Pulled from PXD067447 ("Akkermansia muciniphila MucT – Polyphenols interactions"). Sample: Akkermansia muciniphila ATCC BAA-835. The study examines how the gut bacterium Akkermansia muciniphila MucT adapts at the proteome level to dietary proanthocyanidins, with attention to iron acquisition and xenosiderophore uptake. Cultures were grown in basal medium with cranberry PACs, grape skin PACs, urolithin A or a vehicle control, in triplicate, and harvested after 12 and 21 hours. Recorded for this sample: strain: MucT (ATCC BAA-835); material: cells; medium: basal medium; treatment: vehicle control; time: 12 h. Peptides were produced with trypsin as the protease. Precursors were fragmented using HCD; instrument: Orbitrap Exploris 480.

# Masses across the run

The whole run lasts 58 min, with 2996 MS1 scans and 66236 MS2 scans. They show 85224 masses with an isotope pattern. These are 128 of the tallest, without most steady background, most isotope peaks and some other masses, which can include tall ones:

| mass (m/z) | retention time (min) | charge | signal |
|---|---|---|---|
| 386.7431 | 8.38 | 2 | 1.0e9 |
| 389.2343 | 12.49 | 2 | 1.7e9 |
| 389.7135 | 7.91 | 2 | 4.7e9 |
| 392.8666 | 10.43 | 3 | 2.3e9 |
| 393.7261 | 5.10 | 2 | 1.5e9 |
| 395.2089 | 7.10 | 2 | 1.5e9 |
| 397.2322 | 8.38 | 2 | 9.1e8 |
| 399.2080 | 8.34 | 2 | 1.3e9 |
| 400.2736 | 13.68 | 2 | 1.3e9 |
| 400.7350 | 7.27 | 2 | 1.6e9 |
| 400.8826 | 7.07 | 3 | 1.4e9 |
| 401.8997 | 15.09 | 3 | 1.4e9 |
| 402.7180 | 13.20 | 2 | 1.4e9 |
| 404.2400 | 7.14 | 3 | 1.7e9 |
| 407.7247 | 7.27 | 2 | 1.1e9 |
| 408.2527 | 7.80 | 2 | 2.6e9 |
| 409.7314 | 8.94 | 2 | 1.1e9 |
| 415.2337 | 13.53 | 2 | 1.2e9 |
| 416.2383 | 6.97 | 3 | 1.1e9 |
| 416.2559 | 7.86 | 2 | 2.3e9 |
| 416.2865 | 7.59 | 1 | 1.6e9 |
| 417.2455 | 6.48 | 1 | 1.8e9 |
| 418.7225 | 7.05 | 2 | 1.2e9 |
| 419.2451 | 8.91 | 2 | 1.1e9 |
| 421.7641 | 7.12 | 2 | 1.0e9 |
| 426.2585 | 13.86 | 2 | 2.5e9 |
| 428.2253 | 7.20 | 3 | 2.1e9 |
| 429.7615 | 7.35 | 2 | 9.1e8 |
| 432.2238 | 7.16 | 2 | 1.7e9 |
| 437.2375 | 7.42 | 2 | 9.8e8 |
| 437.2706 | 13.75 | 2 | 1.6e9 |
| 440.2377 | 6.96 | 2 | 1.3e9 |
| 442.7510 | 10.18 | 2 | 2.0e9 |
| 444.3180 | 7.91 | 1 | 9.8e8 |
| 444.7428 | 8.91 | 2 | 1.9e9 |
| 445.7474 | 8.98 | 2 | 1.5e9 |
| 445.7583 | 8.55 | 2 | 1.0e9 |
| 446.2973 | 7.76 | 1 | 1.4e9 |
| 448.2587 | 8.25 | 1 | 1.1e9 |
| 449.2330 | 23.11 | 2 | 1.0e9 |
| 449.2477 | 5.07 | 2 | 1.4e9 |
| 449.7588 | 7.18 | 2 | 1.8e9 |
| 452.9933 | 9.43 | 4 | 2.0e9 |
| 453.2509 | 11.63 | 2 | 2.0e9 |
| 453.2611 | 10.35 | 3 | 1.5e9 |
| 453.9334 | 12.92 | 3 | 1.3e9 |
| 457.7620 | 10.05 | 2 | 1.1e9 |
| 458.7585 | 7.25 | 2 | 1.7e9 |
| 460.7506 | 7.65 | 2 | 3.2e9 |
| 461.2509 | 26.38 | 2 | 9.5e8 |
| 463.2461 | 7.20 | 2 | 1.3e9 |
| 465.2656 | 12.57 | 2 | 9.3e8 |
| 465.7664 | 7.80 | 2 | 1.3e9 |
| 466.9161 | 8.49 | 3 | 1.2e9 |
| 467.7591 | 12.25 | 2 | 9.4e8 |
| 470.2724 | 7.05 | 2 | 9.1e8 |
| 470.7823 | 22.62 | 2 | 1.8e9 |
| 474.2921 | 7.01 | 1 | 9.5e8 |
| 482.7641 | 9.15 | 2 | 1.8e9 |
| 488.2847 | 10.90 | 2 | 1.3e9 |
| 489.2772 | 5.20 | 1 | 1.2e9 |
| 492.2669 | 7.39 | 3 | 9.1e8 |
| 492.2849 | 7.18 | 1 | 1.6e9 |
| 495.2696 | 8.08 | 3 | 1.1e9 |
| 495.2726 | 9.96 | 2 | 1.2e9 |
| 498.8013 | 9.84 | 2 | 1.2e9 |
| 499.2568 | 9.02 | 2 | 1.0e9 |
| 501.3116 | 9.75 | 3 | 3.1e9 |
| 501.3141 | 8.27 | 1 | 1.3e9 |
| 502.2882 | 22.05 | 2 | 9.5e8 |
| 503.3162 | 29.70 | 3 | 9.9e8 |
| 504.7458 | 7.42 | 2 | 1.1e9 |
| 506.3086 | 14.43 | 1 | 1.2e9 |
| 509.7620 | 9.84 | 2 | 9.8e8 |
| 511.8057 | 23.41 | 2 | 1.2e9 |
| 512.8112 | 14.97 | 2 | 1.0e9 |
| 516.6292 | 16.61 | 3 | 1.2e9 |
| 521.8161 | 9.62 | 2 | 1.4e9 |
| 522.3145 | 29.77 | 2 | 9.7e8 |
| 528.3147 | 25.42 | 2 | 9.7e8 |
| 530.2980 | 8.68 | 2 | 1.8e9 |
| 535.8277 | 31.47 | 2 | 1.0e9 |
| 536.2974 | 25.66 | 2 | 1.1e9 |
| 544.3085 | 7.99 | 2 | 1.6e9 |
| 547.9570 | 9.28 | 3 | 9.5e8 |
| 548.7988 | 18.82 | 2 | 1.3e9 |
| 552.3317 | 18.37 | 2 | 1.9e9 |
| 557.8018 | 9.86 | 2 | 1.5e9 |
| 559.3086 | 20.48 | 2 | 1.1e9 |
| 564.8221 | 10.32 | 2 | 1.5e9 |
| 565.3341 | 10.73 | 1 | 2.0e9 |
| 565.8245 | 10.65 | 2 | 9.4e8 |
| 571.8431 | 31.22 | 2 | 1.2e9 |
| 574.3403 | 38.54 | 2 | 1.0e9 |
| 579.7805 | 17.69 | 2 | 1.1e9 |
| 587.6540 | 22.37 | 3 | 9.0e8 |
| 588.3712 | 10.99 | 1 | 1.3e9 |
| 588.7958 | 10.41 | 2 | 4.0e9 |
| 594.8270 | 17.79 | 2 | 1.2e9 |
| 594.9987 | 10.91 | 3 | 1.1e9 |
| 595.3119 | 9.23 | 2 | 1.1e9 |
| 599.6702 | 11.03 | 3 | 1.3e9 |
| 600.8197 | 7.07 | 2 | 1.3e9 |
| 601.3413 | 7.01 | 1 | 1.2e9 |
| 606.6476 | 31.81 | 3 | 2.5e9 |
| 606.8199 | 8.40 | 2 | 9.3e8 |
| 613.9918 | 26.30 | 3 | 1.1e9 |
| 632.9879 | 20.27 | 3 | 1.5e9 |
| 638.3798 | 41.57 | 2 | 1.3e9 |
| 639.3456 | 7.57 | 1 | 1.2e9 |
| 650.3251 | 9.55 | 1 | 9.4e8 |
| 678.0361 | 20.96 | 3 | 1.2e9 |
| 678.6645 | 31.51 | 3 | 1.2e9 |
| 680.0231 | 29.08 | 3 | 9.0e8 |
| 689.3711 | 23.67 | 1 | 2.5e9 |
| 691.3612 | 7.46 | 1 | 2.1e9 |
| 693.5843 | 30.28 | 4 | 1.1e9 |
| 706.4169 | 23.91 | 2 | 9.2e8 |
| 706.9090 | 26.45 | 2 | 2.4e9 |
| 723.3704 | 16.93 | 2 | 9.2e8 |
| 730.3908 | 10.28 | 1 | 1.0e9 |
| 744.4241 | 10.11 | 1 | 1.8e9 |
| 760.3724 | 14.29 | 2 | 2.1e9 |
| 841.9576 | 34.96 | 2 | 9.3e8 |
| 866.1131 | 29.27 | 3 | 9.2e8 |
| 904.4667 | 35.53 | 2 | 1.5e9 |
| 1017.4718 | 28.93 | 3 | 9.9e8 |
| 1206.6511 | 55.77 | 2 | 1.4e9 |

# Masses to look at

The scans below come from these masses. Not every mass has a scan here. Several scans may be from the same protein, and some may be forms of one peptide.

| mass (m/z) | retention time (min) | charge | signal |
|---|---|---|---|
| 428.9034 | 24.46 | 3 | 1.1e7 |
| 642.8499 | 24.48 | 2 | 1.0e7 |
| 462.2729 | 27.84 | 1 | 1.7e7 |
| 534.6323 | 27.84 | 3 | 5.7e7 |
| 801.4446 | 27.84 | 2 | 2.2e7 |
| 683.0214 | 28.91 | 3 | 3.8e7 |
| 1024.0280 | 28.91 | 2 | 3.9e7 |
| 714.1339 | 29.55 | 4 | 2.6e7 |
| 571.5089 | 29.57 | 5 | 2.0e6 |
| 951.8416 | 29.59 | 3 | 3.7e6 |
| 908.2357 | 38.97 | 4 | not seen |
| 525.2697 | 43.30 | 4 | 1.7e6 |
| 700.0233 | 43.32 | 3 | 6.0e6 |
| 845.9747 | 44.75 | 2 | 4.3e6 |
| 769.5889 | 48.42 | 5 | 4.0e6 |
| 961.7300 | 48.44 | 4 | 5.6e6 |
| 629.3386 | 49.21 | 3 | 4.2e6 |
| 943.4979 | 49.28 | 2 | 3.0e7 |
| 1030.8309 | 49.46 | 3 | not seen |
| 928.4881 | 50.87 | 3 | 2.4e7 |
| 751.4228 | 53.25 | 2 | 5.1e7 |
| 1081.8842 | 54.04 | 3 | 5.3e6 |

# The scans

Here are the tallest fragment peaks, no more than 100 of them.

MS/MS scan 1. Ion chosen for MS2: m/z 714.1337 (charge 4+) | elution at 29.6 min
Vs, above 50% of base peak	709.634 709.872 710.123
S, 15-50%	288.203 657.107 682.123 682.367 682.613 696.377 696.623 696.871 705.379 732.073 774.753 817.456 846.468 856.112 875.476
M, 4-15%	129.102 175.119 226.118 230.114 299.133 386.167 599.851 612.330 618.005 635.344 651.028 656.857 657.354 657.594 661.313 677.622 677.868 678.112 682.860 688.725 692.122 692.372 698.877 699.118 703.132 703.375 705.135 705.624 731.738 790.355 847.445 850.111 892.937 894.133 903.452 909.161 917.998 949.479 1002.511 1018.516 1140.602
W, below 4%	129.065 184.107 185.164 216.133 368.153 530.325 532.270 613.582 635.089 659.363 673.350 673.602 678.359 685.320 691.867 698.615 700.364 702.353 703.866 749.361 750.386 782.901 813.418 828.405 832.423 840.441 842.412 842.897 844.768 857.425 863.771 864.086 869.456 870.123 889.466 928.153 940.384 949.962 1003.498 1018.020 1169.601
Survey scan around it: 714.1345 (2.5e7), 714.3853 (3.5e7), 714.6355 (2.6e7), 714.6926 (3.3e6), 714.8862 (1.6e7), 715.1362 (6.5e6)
Peptide matches:
- AGTSSKEELVPVRDGEQAALREIEIR (99%)
Peak annotations: 129.065 [b2], 175.119 [y1], 216.133 [int(SK)], 230.114 [b3], 288.203 [y2], 299.133 [b4-H2O], 386.167 [b5-H2O], 530.325 [y4], 532.270 [b6], 599.851 [y10++], 618.005 [y16+++], 651.028 [y17+++], 656.857 [y23++++], 657.107 [y23++++ iso1], 657.354 [y23++++ iso2], 659.363 [y5], 661.313 [b7], 677.868 [b13++], 688.725 [y18+++], 696.377 [y25++++], 696.623 [y25++++ iso1], 696.871 [y25++++ iso2], 709.634 [parent-H2O++++], 709.872 [parent-NH3++++], 710.123 [parent-NH3++++ iso1], 731.738 [y19+++], 732.073 [y19+++ iso1], 750.386 [y13++], 774.753 [y20+++], 790.355 [b8], 817.456 [y21+++], 828.405 [b16++], 846.468 [y22+++], 856.112 [b24+++], 869.456 [y15-NH3++], 875.476 [y23+++], 903.452 [b9], 909.161 [y24+++], 917.998 [y16-NH3++], 928.153 [y25+++], 1002.511 [b10]

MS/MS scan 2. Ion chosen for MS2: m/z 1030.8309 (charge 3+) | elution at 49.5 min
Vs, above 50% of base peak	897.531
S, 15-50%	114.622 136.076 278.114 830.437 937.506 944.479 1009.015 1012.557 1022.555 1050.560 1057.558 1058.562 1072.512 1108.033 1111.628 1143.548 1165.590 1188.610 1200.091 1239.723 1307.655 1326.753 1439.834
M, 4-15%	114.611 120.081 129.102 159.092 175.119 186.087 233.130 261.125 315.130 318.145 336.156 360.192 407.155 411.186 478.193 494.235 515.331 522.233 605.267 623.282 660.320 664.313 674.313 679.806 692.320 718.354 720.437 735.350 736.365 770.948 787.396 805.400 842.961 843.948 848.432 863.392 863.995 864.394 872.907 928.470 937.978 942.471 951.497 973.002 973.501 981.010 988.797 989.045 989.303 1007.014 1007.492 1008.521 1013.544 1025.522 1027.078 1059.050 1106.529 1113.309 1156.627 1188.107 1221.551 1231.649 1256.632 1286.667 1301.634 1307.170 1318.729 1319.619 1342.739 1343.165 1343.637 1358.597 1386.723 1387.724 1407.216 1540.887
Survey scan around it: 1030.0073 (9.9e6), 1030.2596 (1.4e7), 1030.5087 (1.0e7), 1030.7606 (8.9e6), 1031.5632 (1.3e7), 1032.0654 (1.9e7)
Peptide matches:
- YNEATLLAAMEGAGKLVHDEELAAAMSER (99%)
Peak annotations: 136.076 [imm Y], 175.119 [y1], 186.087 [int(GAG)], 278.114 [b2], 315.130 [int(NEA)], 407.155 [b3], 478.193 [b4], 522.233 [y4], 664.313 [y6], 674.313 [b6-H2O], 679.806 [y12++], 692.320 [b6], 735.350 [y7], 787.396 [b7-H2O], 805.400 [b7], 848.432 [y8], 942.471 [y18++], 1072.512 [y20++], 1106.529 [y10], 1108.033 [y21++], 1143.548 [y22++], 1200.091 [y23++], 1221.551 [y11], 1256.632 [y24++], 1307.170 [y25++], 1358.597 [y12], 1407.216 [y27++]
Probably co-isolated: TSFWTLSKVDPWVNLLR, charge 2, m/z 1031.56; its peaks: 336.156 [b3], 515.331 [y4], 623.282 [b5], 736.365 [b6], 897.531 [y7], 951.497 [b8], 1012.557 [y8], 1050.560 [b9], 1111.628 [y9], 1165.590 [b10], 1239.723 [y10], 1326.753 [y11], 1439.834 [y12], 1540.887 [y13]

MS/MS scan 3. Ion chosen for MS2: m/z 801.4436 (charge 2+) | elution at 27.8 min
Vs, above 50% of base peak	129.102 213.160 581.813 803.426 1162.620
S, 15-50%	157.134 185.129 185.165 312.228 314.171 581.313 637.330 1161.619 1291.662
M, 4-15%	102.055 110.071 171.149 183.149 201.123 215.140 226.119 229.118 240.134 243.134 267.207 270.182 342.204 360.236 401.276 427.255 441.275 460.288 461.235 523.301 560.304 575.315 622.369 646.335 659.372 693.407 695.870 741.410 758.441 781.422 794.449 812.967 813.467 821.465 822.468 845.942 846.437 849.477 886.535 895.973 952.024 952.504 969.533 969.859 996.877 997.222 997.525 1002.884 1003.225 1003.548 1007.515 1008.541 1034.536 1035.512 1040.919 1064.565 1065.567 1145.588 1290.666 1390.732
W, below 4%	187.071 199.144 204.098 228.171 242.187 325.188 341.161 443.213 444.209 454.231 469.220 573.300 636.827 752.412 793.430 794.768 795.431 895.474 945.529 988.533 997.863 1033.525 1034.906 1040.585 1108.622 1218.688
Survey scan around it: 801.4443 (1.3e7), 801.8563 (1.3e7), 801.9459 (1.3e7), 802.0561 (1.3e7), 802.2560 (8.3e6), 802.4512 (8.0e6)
Peptide matches:
- VLVEPGWQAVYGRK (99%)
Peak annotations: 102.055 [imm E], 129.102 [y1-H2O], 185.165 [a2], 213.160 [b2], 312.228 [b3], 341.161 [int(PGW)], 342.204 [int(LVE)], 360.236 [y3], 441.275 [b4], 469.220 [int(PGWQ)], 523.301 [y4], 581.313 [y10++], 622.369 [y5], 636.827 [y11-H2O++], 693.407 [y6], 781.422 [b7], 821.465 [y7], 1064.565 [y9], 1161.619 [y10], 1290.666 [y11]

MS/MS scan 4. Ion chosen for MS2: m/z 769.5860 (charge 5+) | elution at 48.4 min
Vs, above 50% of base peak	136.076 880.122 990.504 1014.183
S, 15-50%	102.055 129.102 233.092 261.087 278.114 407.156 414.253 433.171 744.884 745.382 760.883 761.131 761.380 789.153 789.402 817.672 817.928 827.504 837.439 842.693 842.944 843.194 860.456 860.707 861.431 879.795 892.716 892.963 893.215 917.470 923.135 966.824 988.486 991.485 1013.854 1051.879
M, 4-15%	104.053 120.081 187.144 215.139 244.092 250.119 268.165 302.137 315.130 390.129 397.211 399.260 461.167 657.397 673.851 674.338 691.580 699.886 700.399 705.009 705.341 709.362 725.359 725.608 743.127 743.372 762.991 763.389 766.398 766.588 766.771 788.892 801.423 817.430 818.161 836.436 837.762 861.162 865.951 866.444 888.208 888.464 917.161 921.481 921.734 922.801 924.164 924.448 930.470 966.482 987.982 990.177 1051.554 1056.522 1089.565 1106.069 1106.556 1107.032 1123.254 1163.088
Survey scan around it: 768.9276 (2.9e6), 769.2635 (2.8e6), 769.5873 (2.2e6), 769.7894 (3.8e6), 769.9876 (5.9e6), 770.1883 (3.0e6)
Against scan 2, this peptide measures about 753.42 Da heavier. Shared peaks include scan 2's b2 and b3. Moved by the same mass, divided by the ion's charge: that scan's y12++ to 1056.522 (y20++ here).
Peptide matches:
- YNEATLLAAMEGAGKLVHDEELAAAMSERGLGTPATR (90%)
Peak annotations: 102.055 [imm E], 104.053 [imm M], 136.076 [imm Y], 250.119 [a2], 261.087 [b2-NH3], 278.114 [b2], 302.137 [int(EAT)], 315.130 [int(NEA)], 390.129 [b3-NH3], 399.260 [int(ATLL)], 407.156 [b3], 461.167 [b4-NH3], 673.851 [y13++], 705.341 [b20+++], 709.362 [y14++], 744.884 [y15++], 745.382 [y15++ iso1], 760.883 [b15++], 761.380 [b15++ iso1], 801.423 [y16++], 817.430 [b16++], 817.928 [b16++ iso1], 865.951 [y17++], 879.795 [y26+++], 921.481 [y18-H2O++], 922.801 [y27+++], 923.135 [y27+++ iso1], 930.470 [y18++], 966.482 [y28+++], 987.982 [y19++], 988.486 [y19++ iso1], 990.177 [y29+++], 1013.854 [y30+++], 1056.522 [y20++]

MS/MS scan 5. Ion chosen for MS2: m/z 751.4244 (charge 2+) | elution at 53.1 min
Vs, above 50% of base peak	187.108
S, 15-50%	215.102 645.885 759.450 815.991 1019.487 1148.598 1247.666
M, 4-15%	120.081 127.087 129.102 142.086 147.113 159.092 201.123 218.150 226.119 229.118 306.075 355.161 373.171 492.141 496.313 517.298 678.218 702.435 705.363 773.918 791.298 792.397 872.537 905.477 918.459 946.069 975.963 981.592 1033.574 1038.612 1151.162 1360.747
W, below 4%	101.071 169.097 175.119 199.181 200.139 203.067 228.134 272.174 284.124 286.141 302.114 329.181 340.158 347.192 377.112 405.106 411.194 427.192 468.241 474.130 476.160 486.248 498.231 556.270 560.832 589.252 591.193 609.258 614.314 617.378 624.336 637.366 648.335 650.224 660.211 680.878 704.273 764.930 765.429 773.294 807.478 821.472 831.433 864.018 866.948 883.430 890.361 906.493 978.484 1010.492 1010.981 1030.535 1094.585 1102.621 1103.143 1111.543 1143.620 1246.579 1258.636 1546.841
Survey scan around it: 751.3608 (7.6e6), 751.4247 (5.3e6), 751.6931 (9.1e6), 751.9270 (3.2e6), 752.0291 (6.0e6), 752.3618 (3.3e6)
Peptide matches: none found

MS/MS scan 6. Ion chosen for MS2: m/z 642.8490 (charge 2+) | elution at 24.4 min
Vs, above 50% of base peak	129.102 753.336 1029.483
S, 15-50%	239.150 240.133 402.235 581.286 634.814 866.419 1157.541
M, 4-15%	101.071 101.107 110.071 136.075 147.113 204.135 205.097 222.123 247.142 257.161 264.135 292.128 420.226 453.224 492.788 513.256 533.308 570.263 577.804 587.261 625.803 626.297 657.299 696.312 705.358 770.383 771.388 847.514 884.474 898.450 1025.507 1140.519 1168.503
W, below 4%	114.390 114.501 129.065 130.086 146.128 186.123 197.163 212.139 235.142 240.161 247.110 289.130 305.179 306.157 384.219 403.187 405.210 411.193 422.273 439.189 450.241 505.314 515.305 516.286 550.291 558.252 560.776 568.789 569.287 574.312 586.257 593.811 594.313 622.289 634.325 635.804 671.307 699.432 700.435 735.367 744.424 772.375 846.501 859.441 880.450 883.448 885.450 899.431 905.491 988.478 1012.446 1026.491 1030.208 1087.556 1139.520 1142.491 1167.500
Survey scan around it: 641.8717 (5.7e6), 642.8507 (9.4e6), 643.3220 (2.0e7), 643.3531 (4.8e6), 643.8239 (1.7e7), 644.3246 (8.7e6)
Peptide matches:
- VSDHFAIIPTGK (90%)
Peak annotations: 101.107 [imm K], 110.071 [imm H], 129.102 [y1-H2O], 130.086 [y1-NH3], 147.113 [y1], 186.123 [y2-H2O], 204.135 [y2], 305.179 [y3], 384.219 [y4-H2O], 402.235 [y4], 439.189 [b4], 586.257 [b5], 634.325 [parent-NH3++], 657.299 [b6], 699.432 [y7], 770.383 [b7], 846.501 [y8]

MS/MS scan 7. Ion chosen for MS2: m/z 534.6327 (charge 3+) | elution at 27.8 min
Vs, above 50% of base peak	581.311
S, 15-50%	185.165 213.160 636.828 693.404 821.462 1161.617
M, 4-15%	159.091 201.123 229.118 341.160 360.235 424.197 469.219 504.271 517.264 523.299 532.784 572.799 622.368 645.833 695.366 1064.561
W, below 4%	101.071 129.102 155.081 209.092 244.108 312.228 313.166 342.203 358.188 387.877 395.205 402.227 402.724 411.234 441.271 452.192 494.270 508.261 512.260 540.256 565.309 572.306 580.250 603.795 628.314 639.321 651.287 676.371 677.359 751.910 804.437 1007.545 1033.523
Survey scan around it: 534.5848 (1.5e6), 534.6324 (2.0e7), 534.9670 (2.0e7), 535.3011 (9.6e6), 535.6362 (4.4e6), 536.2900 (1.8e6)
The same neutral mass as scan 3, at another charge and at about the same time. Shared peaks include scan 3's y3, y4, y5, y6, y7, y9, y10 and y10++.
Peptide matches:
- VLVEPGWQAVYGRK (99%)
Peak annotations: 101.071 [imm Q], 129.102 [y1-H2O], 155.081 [int(PG)], 159.091 [imm W], 185.165 [a2], 201.123 [int(VE-CO)], 213.160 [b2], 229.118 [int(VE)], 244.108 [int(GW)], 312.228 [b3], 341.160 [int(PGW)], 342.203 [int(LVE)], 360.235 [y3], 402.724 [y7-NH3++], 411.234 [y7++], 441.271 [b4], 469.219 [int(PGWQ)], 504.271 [y8++], 523.299 [y4], 532.784 [y9++], 540.256 [int(PGWQA)], 572.799 [y10-NH3++], 581.311 [y10++], 622.368 [y5], 636.828 [y11-H2O++], 639.321 [int(PGWQAV)], 645.833 [y11++], 676.371 [y6-NH3], 693.404 [y6], 695.366 [y12++], 751.910 [y13++], 804.437 [y7-NH3], 821.462 [y7], 1007.545 [y8], 1064.561 [y9], 1161.617 [y10]

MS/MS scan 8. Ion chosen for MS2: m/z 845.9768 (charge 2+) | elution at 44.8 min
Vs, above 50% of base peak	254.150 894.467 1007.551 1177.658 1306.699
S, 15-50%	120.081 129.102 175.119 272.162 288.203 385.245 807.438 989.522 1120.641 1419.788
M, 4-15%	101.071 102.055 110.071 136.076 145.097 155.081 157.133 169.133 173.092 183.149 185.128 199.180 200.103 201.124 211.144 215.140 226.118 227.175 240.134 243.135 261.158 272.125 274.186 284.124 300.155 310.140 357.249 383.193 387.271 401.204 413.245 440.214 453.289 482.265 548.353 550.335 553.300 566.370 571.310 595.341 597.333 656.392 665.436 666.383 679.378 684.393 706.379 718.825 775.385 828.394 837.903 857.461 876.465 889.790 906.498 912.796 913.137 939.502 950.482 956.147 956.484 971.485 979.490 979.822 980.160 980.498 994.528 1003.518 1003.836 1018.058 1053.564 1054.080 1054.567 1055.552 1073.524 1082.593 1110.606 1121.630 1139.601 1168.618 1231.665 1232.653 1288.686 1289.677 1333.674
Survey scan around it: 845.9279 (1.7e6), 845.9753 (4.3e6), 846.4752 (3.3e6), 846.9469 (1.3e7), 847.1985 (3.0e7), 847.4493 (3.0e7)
Peptide matches:
- ASIIEGLISQEYIVR (99%)
Peak annotations: 101.071 [imm Q], 102.055 [imm E], 136.076 [imm Y], 175.119 [y1], 199.180 [int(II-CO)], 201.124 [int(SI)], 215.140 [int(IE-CO)], 227.175 [int(II)], 243.135 [int(IE)], 254.150 [b3-H2O], 272.162 [b3], 274.186 [y2], 300.155 [int(IEG)], 357.249 [a4], 385.245 [b4], 387.271 [y3], 550.335 [y4], 553.300 [b6-H2O], 571.310 [b6], 666.383 [b7-H2O], 679.378 [y5], 684.393 [b7], 807.438 [y6], 876.465 [y7-H2O], 894.467 [y7], 1007.551 [y8], 1120.641 [y9], 1177.658 [y10], 1288.686 [y11-H2O], 1289.677 [y11-NH3], 1306.699 [y11], 1419.788 [y12]

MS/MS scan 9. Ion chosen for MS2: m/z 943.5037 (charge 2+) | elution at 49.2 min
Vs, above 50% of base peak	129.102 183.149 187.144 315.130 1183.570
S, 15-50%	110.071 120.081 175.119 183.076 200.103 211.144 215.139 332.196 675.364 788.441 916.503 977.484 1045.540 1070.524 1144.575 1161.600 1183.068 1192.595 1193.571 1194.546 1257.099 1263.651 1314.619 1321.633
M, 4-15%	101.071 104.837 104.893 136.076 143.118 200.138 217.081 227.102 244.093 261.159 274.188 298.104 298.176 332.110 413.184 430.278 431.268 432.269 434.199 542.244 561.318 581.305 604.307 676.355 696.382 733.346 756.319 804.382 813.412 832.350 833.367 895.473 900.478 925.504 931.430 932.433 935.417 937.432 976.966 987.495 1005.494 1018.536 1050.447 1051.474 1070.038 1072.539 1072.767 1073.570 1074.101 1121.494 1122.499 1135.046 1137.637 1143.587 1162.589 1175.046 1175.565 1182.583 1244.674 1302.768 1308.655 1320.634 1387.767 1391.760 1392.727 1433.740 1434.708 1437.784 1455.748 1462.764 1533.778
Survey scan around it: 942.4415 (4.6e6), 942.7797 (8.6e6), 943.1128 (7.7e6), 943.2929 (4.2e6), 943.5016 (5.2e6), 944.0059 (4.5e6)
Peptide matches:
- FLAVFFPAAVFEDTRR (90%)
Peak annotations: 120.081 [imm F], 175.119 [y1], 261.159 [b2], 332.196 [b3], 431.268 [b4], 432.269 [y3], 581.305 [y10++], 813.412 [y14++], 1143.587 [y10-H2O], 1144.575 [y10-NH3], 1161.600 [y10], 1308.655 [y11], 1455.748 [y12]
Probably co-isolated: AQDFPEWYQQVIKAADMAENSEVR, charge 3, m/z 942.45; its peaks: 200.103 [b2], 274.188 [y2], 315.130 [b3], 604.307 [y5], 733.346 [y6], 804.382 [y7], 1050.447 [y9], 1121.494 [y10]

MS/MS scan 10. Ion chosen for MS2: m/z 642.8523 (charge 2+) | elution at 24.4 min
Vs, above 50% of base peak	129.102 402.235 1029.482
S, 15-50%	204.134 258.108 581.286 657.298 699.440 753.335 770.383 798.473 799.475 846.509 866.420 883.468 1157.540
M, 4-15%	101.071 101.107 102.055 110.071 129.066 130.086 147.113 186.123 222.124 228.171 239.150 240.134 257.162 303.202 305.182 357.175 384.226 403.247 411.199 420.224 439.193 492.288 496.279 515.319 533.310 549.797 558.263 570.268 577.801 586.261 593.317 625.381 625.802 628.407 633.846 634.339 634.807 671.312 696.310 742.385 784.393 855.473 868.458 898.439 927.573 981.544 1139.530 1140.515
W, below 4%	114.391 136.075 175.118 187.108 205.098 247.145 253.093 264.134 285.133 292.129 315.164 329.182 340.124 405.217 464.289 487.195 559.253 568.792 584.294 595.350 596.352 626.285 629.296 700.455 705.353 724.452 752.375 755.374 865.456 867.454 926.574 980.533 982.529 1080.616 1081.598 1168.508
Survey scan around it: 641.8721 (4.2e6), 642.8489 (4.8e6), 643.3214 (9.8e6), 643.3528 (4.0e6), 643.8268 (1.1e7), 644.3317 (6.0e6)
The same precursor as scan 6 and at about the same time. The peaks in common include scan 6's b6, b7, y1, y2, y3, y4, y7 and y8.
Peptide matches:
- VSDHFAIIPTGK (99%)
Peak annotations: 101.107 [imm K], 110.071 [imm H], 129.102 [y1-H2O], 130.086 [y1-NH3], 147.113 [y1], 186.123 [y2-H2O], 187.108 [b2], 204.134 [y2], 305.182 [y3], 340.124 [int(SDH)], 384.226 [y4-H2O], 402.235 [y4], 411.199 [a4], 439.193 [b4], 487.195 [int(SDHF)], 492.288 [y9++], 515.319 [y5], 549.797 [y10++], 586.261 [b5], 593.317 [y11++], 628.407 [y6], 633.846 [parent-H2O++], 634.339 [parent-NH3++], 657.298 [b6], 699.440 [y7], 742.385 [a7], 752.375 [b7-H2O], 770.383 [b7], 846.509 [y8], 855.473 [a8], 865.456 [b8-H2O], 883.468 [b8]

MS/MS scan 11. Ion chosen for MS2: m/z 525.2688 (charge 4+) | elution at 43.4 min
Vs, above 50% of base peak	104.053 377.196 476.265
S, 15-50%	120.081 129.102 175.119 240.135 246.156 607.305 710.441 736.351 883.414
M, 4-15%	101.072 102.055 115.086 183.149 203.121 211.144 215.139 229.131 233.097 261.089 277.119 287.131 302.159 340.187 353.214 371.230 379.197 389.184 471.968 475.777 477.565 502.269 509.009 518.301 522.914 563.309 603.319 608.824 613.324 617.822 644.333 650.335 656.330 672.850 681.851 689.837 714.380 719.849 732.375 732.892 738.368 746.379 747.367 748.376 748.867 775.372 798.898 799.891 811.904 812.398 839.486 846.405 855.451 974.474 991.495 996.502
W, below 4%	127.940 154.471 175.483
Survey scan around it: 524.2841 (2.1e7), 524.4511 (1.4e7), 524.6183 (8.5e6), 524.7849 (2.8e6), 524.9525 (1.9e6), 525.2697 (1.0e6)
Peptide matches:
- MEKLTGDAQKLFEMVMAR (99%)
Peak annotations: 101.072 [imm Q], 102.055 [imm E], 104.053 [imm M], 120.081 [imm F], 175.119 [y1], 215.139 [int(LT)], 229.131 [y2-NH3], 233.097 [a2], 246.156 [y2], 261.089 [b2], 277.119 [int(FE)], 302.159 [b5++], 371.230 [int(EKL)], 377.196 [y3], 389.184 [b3], 476.265 [y4], 502.269 [b4], 518.301 [int(KLFE)], 603.319 [b5], 607.305 [y5], 613.324 [y16+++], 617.822 [y10-H2O++], 656.330 [y17+++], 672.850 [b12-H2O++], 681.851 [b12++], 719.849 [y12++], 736.351 [y6], 746.379 [b13++], 747.367 [a7], 748.376 [y13++], 775.372 [b7], 798.898 [y14++], 811.904 [b14++], 812.398 [b14++ iso1], 846.405 [b8], 855.451 [y15++], 883.414 [y7], 974.474 [b9], 996.502 [y8]

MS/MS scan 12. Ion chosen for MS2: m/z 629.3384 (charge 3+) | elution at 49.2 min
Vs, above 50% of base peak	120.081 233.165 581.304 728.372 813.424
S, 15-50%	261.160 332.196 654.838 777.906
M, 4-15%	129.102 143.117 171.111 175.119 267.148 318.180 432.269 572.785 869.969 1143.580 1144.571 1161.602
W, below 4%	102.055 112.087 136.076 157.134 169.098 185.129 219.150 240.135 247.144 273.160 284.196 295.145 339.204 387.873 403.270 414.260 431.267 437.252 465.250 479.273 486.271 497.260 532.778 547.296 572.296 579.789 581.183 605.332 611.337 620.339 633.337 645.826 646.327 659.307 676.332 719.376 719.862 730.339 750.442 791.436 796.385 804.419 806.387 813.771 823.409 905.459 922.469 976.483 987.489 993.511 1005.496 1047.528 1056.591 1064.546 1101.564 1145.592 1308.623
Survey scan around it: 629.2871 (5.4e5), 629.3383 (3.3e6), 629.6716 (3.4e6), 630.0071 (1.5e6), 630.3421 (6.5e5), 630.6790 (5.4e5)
The same neutral mass as scan 9, at another charge and at about the same time. Recurring here: that scan's b2, b3, b4, y1, y3, y10, y10++ and y14++.
Peptide matches:
- FLAVFFPAAVFEDTRR (99%)
Peak annotations: 102.055 [imm E], 112.087 [imm R-NH3], 120.081 [imm F], 143.117 [int(AV-CO)], 157.134 [int(LA-CO)], 169.098 [int(PA)], 171.111 [int(AV)], 175.119 [y1], 185.129 [int(LA)], 219.150 [int(VF-CO)], 233.165 [a2], 240.135 [int(PAA)], 247.144 [int(VF)], 261.160 [b2], 267.148 [int(FF-CO)], 284.196 [int(LAV)], 295.145 [int(FF)], 318.180 [int(AVF)], 332.196 [b3], 339.204 [int(PAAV)], 403.270 [a4], 414.260 [y3-H2O], 431.267 [b4], 432.269 [y3], 465.250 [int(AVFF)], 486.271 [int(PAAVF)], 497.260 [y8++], 532.778 [y9++], 547.296 [y4], 572.296 [y10-H2O++], 572.785 [y10-NH3++], 581.304 [y10++], 645.826 [y11-H2O++], 646.327 [y11-NH3++], 654.838 [y11++], 659.307 [y5-NH3], 676.332 [y5], 719.862 [y12-NH3++], 728.372 [y12++], 777.906 [y13++], 804.419 [y14-H2O++], 806.387 [y6-NH3], 813.424 [y14++], 823.409 [y6], 869.969 [y15++], 922.469 [y7], 976.483 [y8-NH3], 993.511 [y8], 1047.528 [y9-NH3], 1064.546 [y9], 1143.580 [y10-H2O], 1144.571 [y10-NH3], 1161.602 [y10]

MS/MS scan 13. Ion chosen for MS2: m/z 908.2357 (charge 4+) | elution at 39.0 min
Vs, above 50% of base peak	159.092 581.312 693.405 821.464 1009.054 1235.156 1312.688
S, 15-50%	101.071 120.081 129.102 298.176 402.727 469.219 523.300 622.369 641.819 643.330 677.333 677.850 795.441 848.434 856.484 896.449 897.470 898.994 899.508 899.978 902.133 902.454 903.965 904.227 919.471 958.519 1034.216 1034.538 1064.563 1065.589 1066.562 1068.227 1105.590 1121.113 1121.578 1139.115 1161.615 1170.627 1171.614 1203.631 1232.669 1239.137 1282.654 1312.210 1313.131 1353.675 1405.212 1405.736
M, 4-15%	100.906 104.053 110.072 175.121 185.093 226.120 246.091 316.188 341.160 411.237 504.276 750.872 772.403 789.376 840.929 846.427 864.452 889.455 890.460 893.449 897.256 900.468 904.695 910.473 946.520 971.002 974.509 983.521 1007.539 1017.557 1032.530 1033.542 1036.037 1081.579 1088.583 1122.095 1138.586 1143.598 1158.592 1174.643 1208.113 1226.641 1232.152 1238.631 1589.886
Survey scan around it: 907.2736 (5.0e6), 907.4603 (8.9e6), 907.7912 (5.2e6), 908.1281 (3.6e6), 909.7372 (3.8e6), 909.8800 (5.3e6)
Relative to scan 7, the neutral mass is about 2028.04 Da heavier. The peaks in common include scan 7's y6, y7, y7++, y8, y8++, y9, y10 and y10++.
Peptide matches:
- TTLITHQDGVTDAFLTTGRVLVEPGWQAVYGRK (99%)
Peak annotations: 101.071 [imm Q], 110.072 [imm H], 120.081 [imm F], 129.102 [y1-H2O], 159.092 [imm W], 185.093 [b2-H2O], 298.176 [b3-H2O], 316.188 [b3], 341.160 [int(PGW)], 402.727 [y7-NH3++], 411.237 [y7++], 469.219 [int(PGWQ)], 504.276 [y8++], 523.300 [y4], 581.312 [y10++], 622.369 [y5], 641.819 [b12++], 677.333 [b13++], 693.405 [y6], 750.872 [b14++], 795.441 [b7], 821.464 [y7], 893.449 [b8-NH3], 898.994 [y16-H2O++], 899.508 [y16-NH3++], 903.965 [parent-NH3++++], 910.473 [b8], 958.519 [y17++], 1007.539 [y8], 1009.054 [y18++], 1034.216 [y28+++], 1064.563 [y9], 1065.589 [y19++], 1066.562 [b10], 1105.590 [y30+++], 1121.113 [b21++], 1139.115 [y20++], 1161.615 [y10], 1170.627 [b22++], 1174.643 [y21++], 1226.641 [b23-NH3++], 1232.152 [y22++], 1235.156 [b23++], 1312.210 [b25++], 1353.675 [b13], 1405.212 [b26++]

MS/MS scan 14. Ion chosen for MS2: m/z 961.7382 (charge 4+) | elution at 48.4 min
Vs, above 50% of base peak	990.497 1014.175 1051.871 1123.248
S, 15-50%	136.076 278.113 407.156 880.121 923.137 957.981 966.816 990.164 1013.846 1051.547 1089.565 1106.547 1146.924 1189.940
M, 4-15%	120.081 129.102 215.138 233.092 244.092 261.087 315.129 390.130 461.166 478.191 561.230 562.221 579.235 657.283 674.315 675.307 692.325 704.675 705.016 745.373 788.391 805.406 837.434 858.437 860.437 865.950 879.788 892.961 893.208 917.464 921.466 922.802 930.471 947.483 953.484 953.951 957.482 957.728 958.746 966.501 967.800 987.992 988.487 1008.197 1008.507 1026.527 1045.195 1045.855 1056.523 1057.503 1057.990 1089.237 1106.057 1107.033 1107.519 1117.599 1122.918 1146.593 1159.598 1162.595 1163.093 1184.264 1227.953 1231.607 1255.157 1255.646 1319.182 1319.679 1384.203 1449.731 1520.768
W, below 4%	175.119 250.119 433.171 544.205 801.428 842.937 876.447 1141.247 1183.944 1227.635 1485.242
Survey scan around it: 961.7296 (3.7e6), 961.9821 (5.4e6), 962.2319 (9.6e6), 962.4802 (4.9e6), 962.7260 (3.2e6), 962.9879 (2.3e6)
Same neutral mass as scan 4, at another charge and at about the same time. Shared peaks include that scan's y17++, y18++, y19++, y20++, y26+++, y27+++, y29+++ and y30+++.
Peptide matches:
- YNEATLLAAMEGAGKLVHDEELAAAMSERGLGTPATR (90%)
Peak annotations: 136.076 [imm Y], 175.119 [y1], 250.119 [a2], 261.087 [b2-NH3], 278.113 [b2], 315.129 [int(NEA)], 390.130 [b3-NH3], 407.156 [b3], 461.166 [b4-NH3], 478.191 [b4], 561.230 [b5-H2O], 562.221 [b5-NH3], 579.235 [b5], 674.315 [b6-H2O], 675.307 [b6-NH3], 692.325 [b6], 704.675 [y20+++], 788.391 [b7-NH3], 801.428 [y16++], 805.406 [b7], 858.437 [b8-H2O], 865.950 [y17++], 876.447 [b8], 879.788 [y26+++], 921.466 [y18-H2O++], 922.802 [y27+++], 930.471 [y18++], 947.483 [b9], 957.482 [parent-NH3++++], 957.728 [parent-NH3++++ iso1], 957.981 [parent-NH3++++ iso2], 987.992 [y19++], 988.487 [y19++ iso1], 990.164 [y29+++], 1013.846 [y30+++], 1051.547 [y31+++], 1056.523 [y20++], 1057.503 [b20++], 1089.237 [y32+++], 1106.057 [y21++], 1122.918 [y33+++], 1146.593 [y34+++], 1162.595 [y22++], 1163.093 [y22++ iso1], 1227.635 [y36+++], 1255.157 [y24++], 1319.182 [y26++], 1319.679 [y26++ iso1], 1520.768 [b15]

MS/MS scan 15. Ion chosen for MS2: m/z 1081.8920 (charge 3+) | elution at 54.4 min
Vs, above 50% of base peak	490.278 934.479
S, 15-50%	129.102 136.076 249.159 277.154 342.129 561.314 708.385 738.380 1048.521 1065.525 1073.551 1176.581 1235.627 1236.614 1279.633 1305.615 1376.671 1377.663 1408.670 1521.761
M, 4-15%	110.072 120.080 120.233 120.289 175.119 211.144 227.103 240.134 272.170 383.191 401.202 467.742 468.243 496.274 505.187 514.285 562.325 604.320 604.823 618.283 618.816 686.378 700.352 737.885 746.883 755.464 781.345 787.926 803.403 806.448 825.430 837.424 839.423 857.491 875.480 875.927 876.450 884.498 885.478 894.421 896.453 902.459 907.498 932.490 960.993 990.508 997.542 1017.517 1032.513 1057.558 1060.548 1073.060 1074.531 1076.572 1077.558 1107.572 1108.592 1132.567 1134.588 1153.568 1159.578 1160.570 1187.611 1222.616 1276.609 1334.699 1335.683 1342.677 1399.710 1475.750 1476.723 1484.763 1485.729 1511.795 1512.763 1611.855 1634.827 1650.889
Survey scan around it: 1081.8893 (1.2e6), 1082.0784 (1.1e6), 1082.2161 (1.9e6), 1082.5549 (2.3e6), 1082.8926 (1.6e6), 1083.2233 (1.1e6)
Peptide matches:
- YLPEDYLGKVYGIVGTVAEQNPEFAPFAR (90%)
Peak annotations: 120.080 [imm F], 136.076 [imm Y], 175.119 [y1], 211.144 [int(LP)], 227.103 [int(PE)], 249.159 [a2], 277.154 [b2], 342.129 [int(PED)], 401.202 [int(TVAE)], 467.742 [y8++], 490.278 [y4], 561.314 [y5], 618.283 [b5], 708.385 [y6], 738.380 [y13++], 781.345 [b6], 825.430 [b15-H2O++], 837.424 [y7], 876.450 [b16-NH3++], 894.421 [b7], 934.479 [y8], 960.993 [b18-H2O++], 1048.521 [y9], 1074.531 [y20-NH3++], 1176.581 [y10], 1305.615 [y11], 1376.671 [y12], 1377.663 [b25++], 1475.750 [y13], 1511.795 [b13]

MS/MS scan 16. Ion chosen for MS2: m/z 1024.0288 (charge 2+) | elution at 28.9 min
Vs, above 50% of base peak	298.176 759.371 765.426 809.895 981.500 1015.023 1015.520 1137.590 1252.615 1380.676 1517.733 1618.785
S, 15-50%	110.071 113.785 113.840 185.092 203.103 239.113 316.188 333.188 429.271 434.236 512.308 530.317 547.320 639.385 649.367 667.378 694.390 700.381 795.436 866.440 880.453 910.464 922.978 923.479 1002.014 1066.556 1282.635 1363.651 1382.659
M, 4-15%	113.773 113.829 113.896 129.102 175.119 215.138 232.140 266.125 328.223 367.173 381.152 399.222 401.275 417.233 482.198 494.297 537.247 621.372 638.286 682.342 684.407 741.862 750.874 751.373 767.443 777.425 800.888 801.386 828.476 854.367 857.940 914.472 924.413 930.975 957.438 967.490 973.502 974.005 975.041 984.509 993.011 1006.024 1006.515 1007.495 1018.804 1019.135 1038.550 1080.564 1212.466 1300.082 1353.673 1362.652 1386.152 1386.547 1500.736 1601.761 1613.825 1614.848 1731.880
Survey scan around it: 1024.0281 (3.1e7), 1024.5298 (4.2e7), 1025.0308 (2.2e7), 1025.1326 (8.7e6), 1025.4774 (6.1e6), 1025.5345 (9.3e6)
Compared with scan 13, this peptide measures about 1582.87 Da lighter. Shared peaks include that scan's b3, b7, b8, b10, b13 and b14++.
Peptide matches:
- TTLITHQDGVTDAFLTTGR (99%)
Peak annotations: 110.071 [imm H], 175.119 [y1], 185.092 [b2-H2O], 203.103 [b2], 215.138 [int(TL)], 232.140 [y2], 239.113 [int(TH)], 266.125 [int(HQ)], 298.176 [b3-H2O], 316.188 [b3], 328.223 [int(TLI)], 333.188 [y3], 367.173 [int(THQ)], 381.152 [int(HQD)], 401.275 [a4], 429.271 [b4], 434.236 [y4], 482.198 [int(THQD)], 512.308 [b5-H2O], 530.317 [b5], 547.320 [y5], 639.385 [a6], 649.367 [b6-H2O], 667.378 [b6], 694.390 [y6], 741.862 [b14-H2O++], 750.874 [b14++], 759.371 [y14++], 765.426 [y7], 767.443 [a7], 777.425 [b7-H2O], 795.436 [b7], 800.888 [y15-H2O++], 801.386 [y15-NH3++], 809.895 [y15++], 857.940 [b16++], 866.440 [y16++], 880.453 [y8], 910.464 [b8], 914.472 [y17-NH3++], 922.978 [y17++], 923.479 [y17++ iso1], 967.490 [b9], 973.502 [y18++], 974.005 [y18++ iso1], 981.500 [y9], 1015.023 [parent-H2O++], 1015.520 [parent-NH3++], 1066.556 [b10], 1080.564 [y10], 1137.590 [y11], 1252.615 [y12], 1282.635 [b12], 1353.673 [b13], 1363.651 [y13-NH3], 1380.676 [y13], 1500.736 [b14], 1517.733 [y14], 1601.761 [y15-NH3], 1613.825 [b15], 1618.785 [y15], 1731.880 [y16]

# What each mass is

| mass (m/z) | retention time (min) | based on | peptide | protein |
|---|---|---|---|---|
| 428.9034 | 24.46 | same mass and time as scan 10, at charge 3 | VSDHFAIIPTGK | DNA topoisomerase (B2UQJ6) |
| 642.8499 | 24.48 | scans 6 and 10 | VSDHFAIIPTGK | DNA topoisomerase (B2UQJ6) |
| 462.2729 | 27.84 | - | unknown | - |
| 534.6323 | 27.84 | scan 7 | VLVEPGWQAVYGRK | DNA topoisomerase (B2UQJ6) |
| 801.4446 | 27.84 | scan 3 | VLVEPGWQAVYGRK | DNA topoisomerase (B2UQJ6) |
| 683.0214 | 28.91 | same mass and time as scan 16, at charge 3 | TTLITHQDGVTDAFLTTGR | DNA topoisomerase (B2UQJ6) |
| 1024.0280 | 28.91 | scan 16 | TTLITHQDGVTDAFLTTGR | DNA topoisomerase (B2UQJ6) |
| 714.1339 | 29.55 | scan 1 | AGTSSKEELVPVRDGEQAALREIEIR | DNA topoisomerase (B2UQJ6) |
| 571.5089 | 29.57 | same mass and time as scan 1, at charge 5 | AGTSSKEELVPVRDGEQAALREIEIR | DNA topoisomerase (B2UQJ6) |
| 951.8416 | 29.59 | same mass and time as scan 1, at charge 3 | AGTSSKEELVPVRDGEQAALREIEIR | DNA topoisomerase (B2UQJ6) |
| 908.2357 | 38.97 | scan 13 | TTLITHQDGVTDAFLTTGRVLVEPGWQAVYGRK | DNA topoisomerase (B2UQJ6) |
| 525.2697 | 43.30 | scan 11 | MEKLTGDAQKLFEMVMAR | DNA topoisomerase (B2UQJ6) |
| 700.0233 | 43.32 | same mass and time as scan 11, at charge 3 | MEKLTGDAQKLFEMVMAR | DNA topoisomerase (B2UQJ6) |
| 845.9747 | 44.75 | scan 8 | ASIIEGLISQEYIVR | DNA topoisomerase (B2UQJ6) |
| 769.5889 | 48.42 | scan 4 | YNEATLLAAMEGAGKLVHDEELAAAMSERGLGTPATR | DNA topoisomerase (B2UQJ6) |
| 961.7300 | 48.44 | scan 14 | YNEATLLAAMEGAGKLVHDEELAAAMSERGLGTPATR | DNA topoisomerase (B2UQJ6) |
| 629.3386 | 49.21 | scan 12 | FLAVFFPAAVFEDTRR | DNA topoisomerase (B2UQJ6) |
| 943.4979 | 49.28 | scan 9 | FLAVFFPAAVFEDTRR | DNA topoisomerase (B2UQJ6) |
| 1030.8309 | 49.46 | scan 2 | YNEATLLAAMEGAGKLVHDEELAAAMSER | DNA topoisomerase (B2UQJ6) |
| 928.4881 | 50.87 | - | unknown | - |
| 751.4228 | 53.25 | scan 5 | unknown | - |
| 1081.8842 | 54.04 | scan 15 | YLPEDYLGKVYGIVGTVAEQNPEFAPFAR | DNA topoisomerase (B2UQJ6) |

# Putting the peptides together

- Scans 1, 2, 3, 4, 6, 7, 8, 9, 10, 11, 12, 13, 14, 15 and 16: 11 peptides of DNA topoisomerase (Amuc_0898, B2UQJ6). These scans cover residues 338-366, 386-490 and 500-551 of its 869 residues.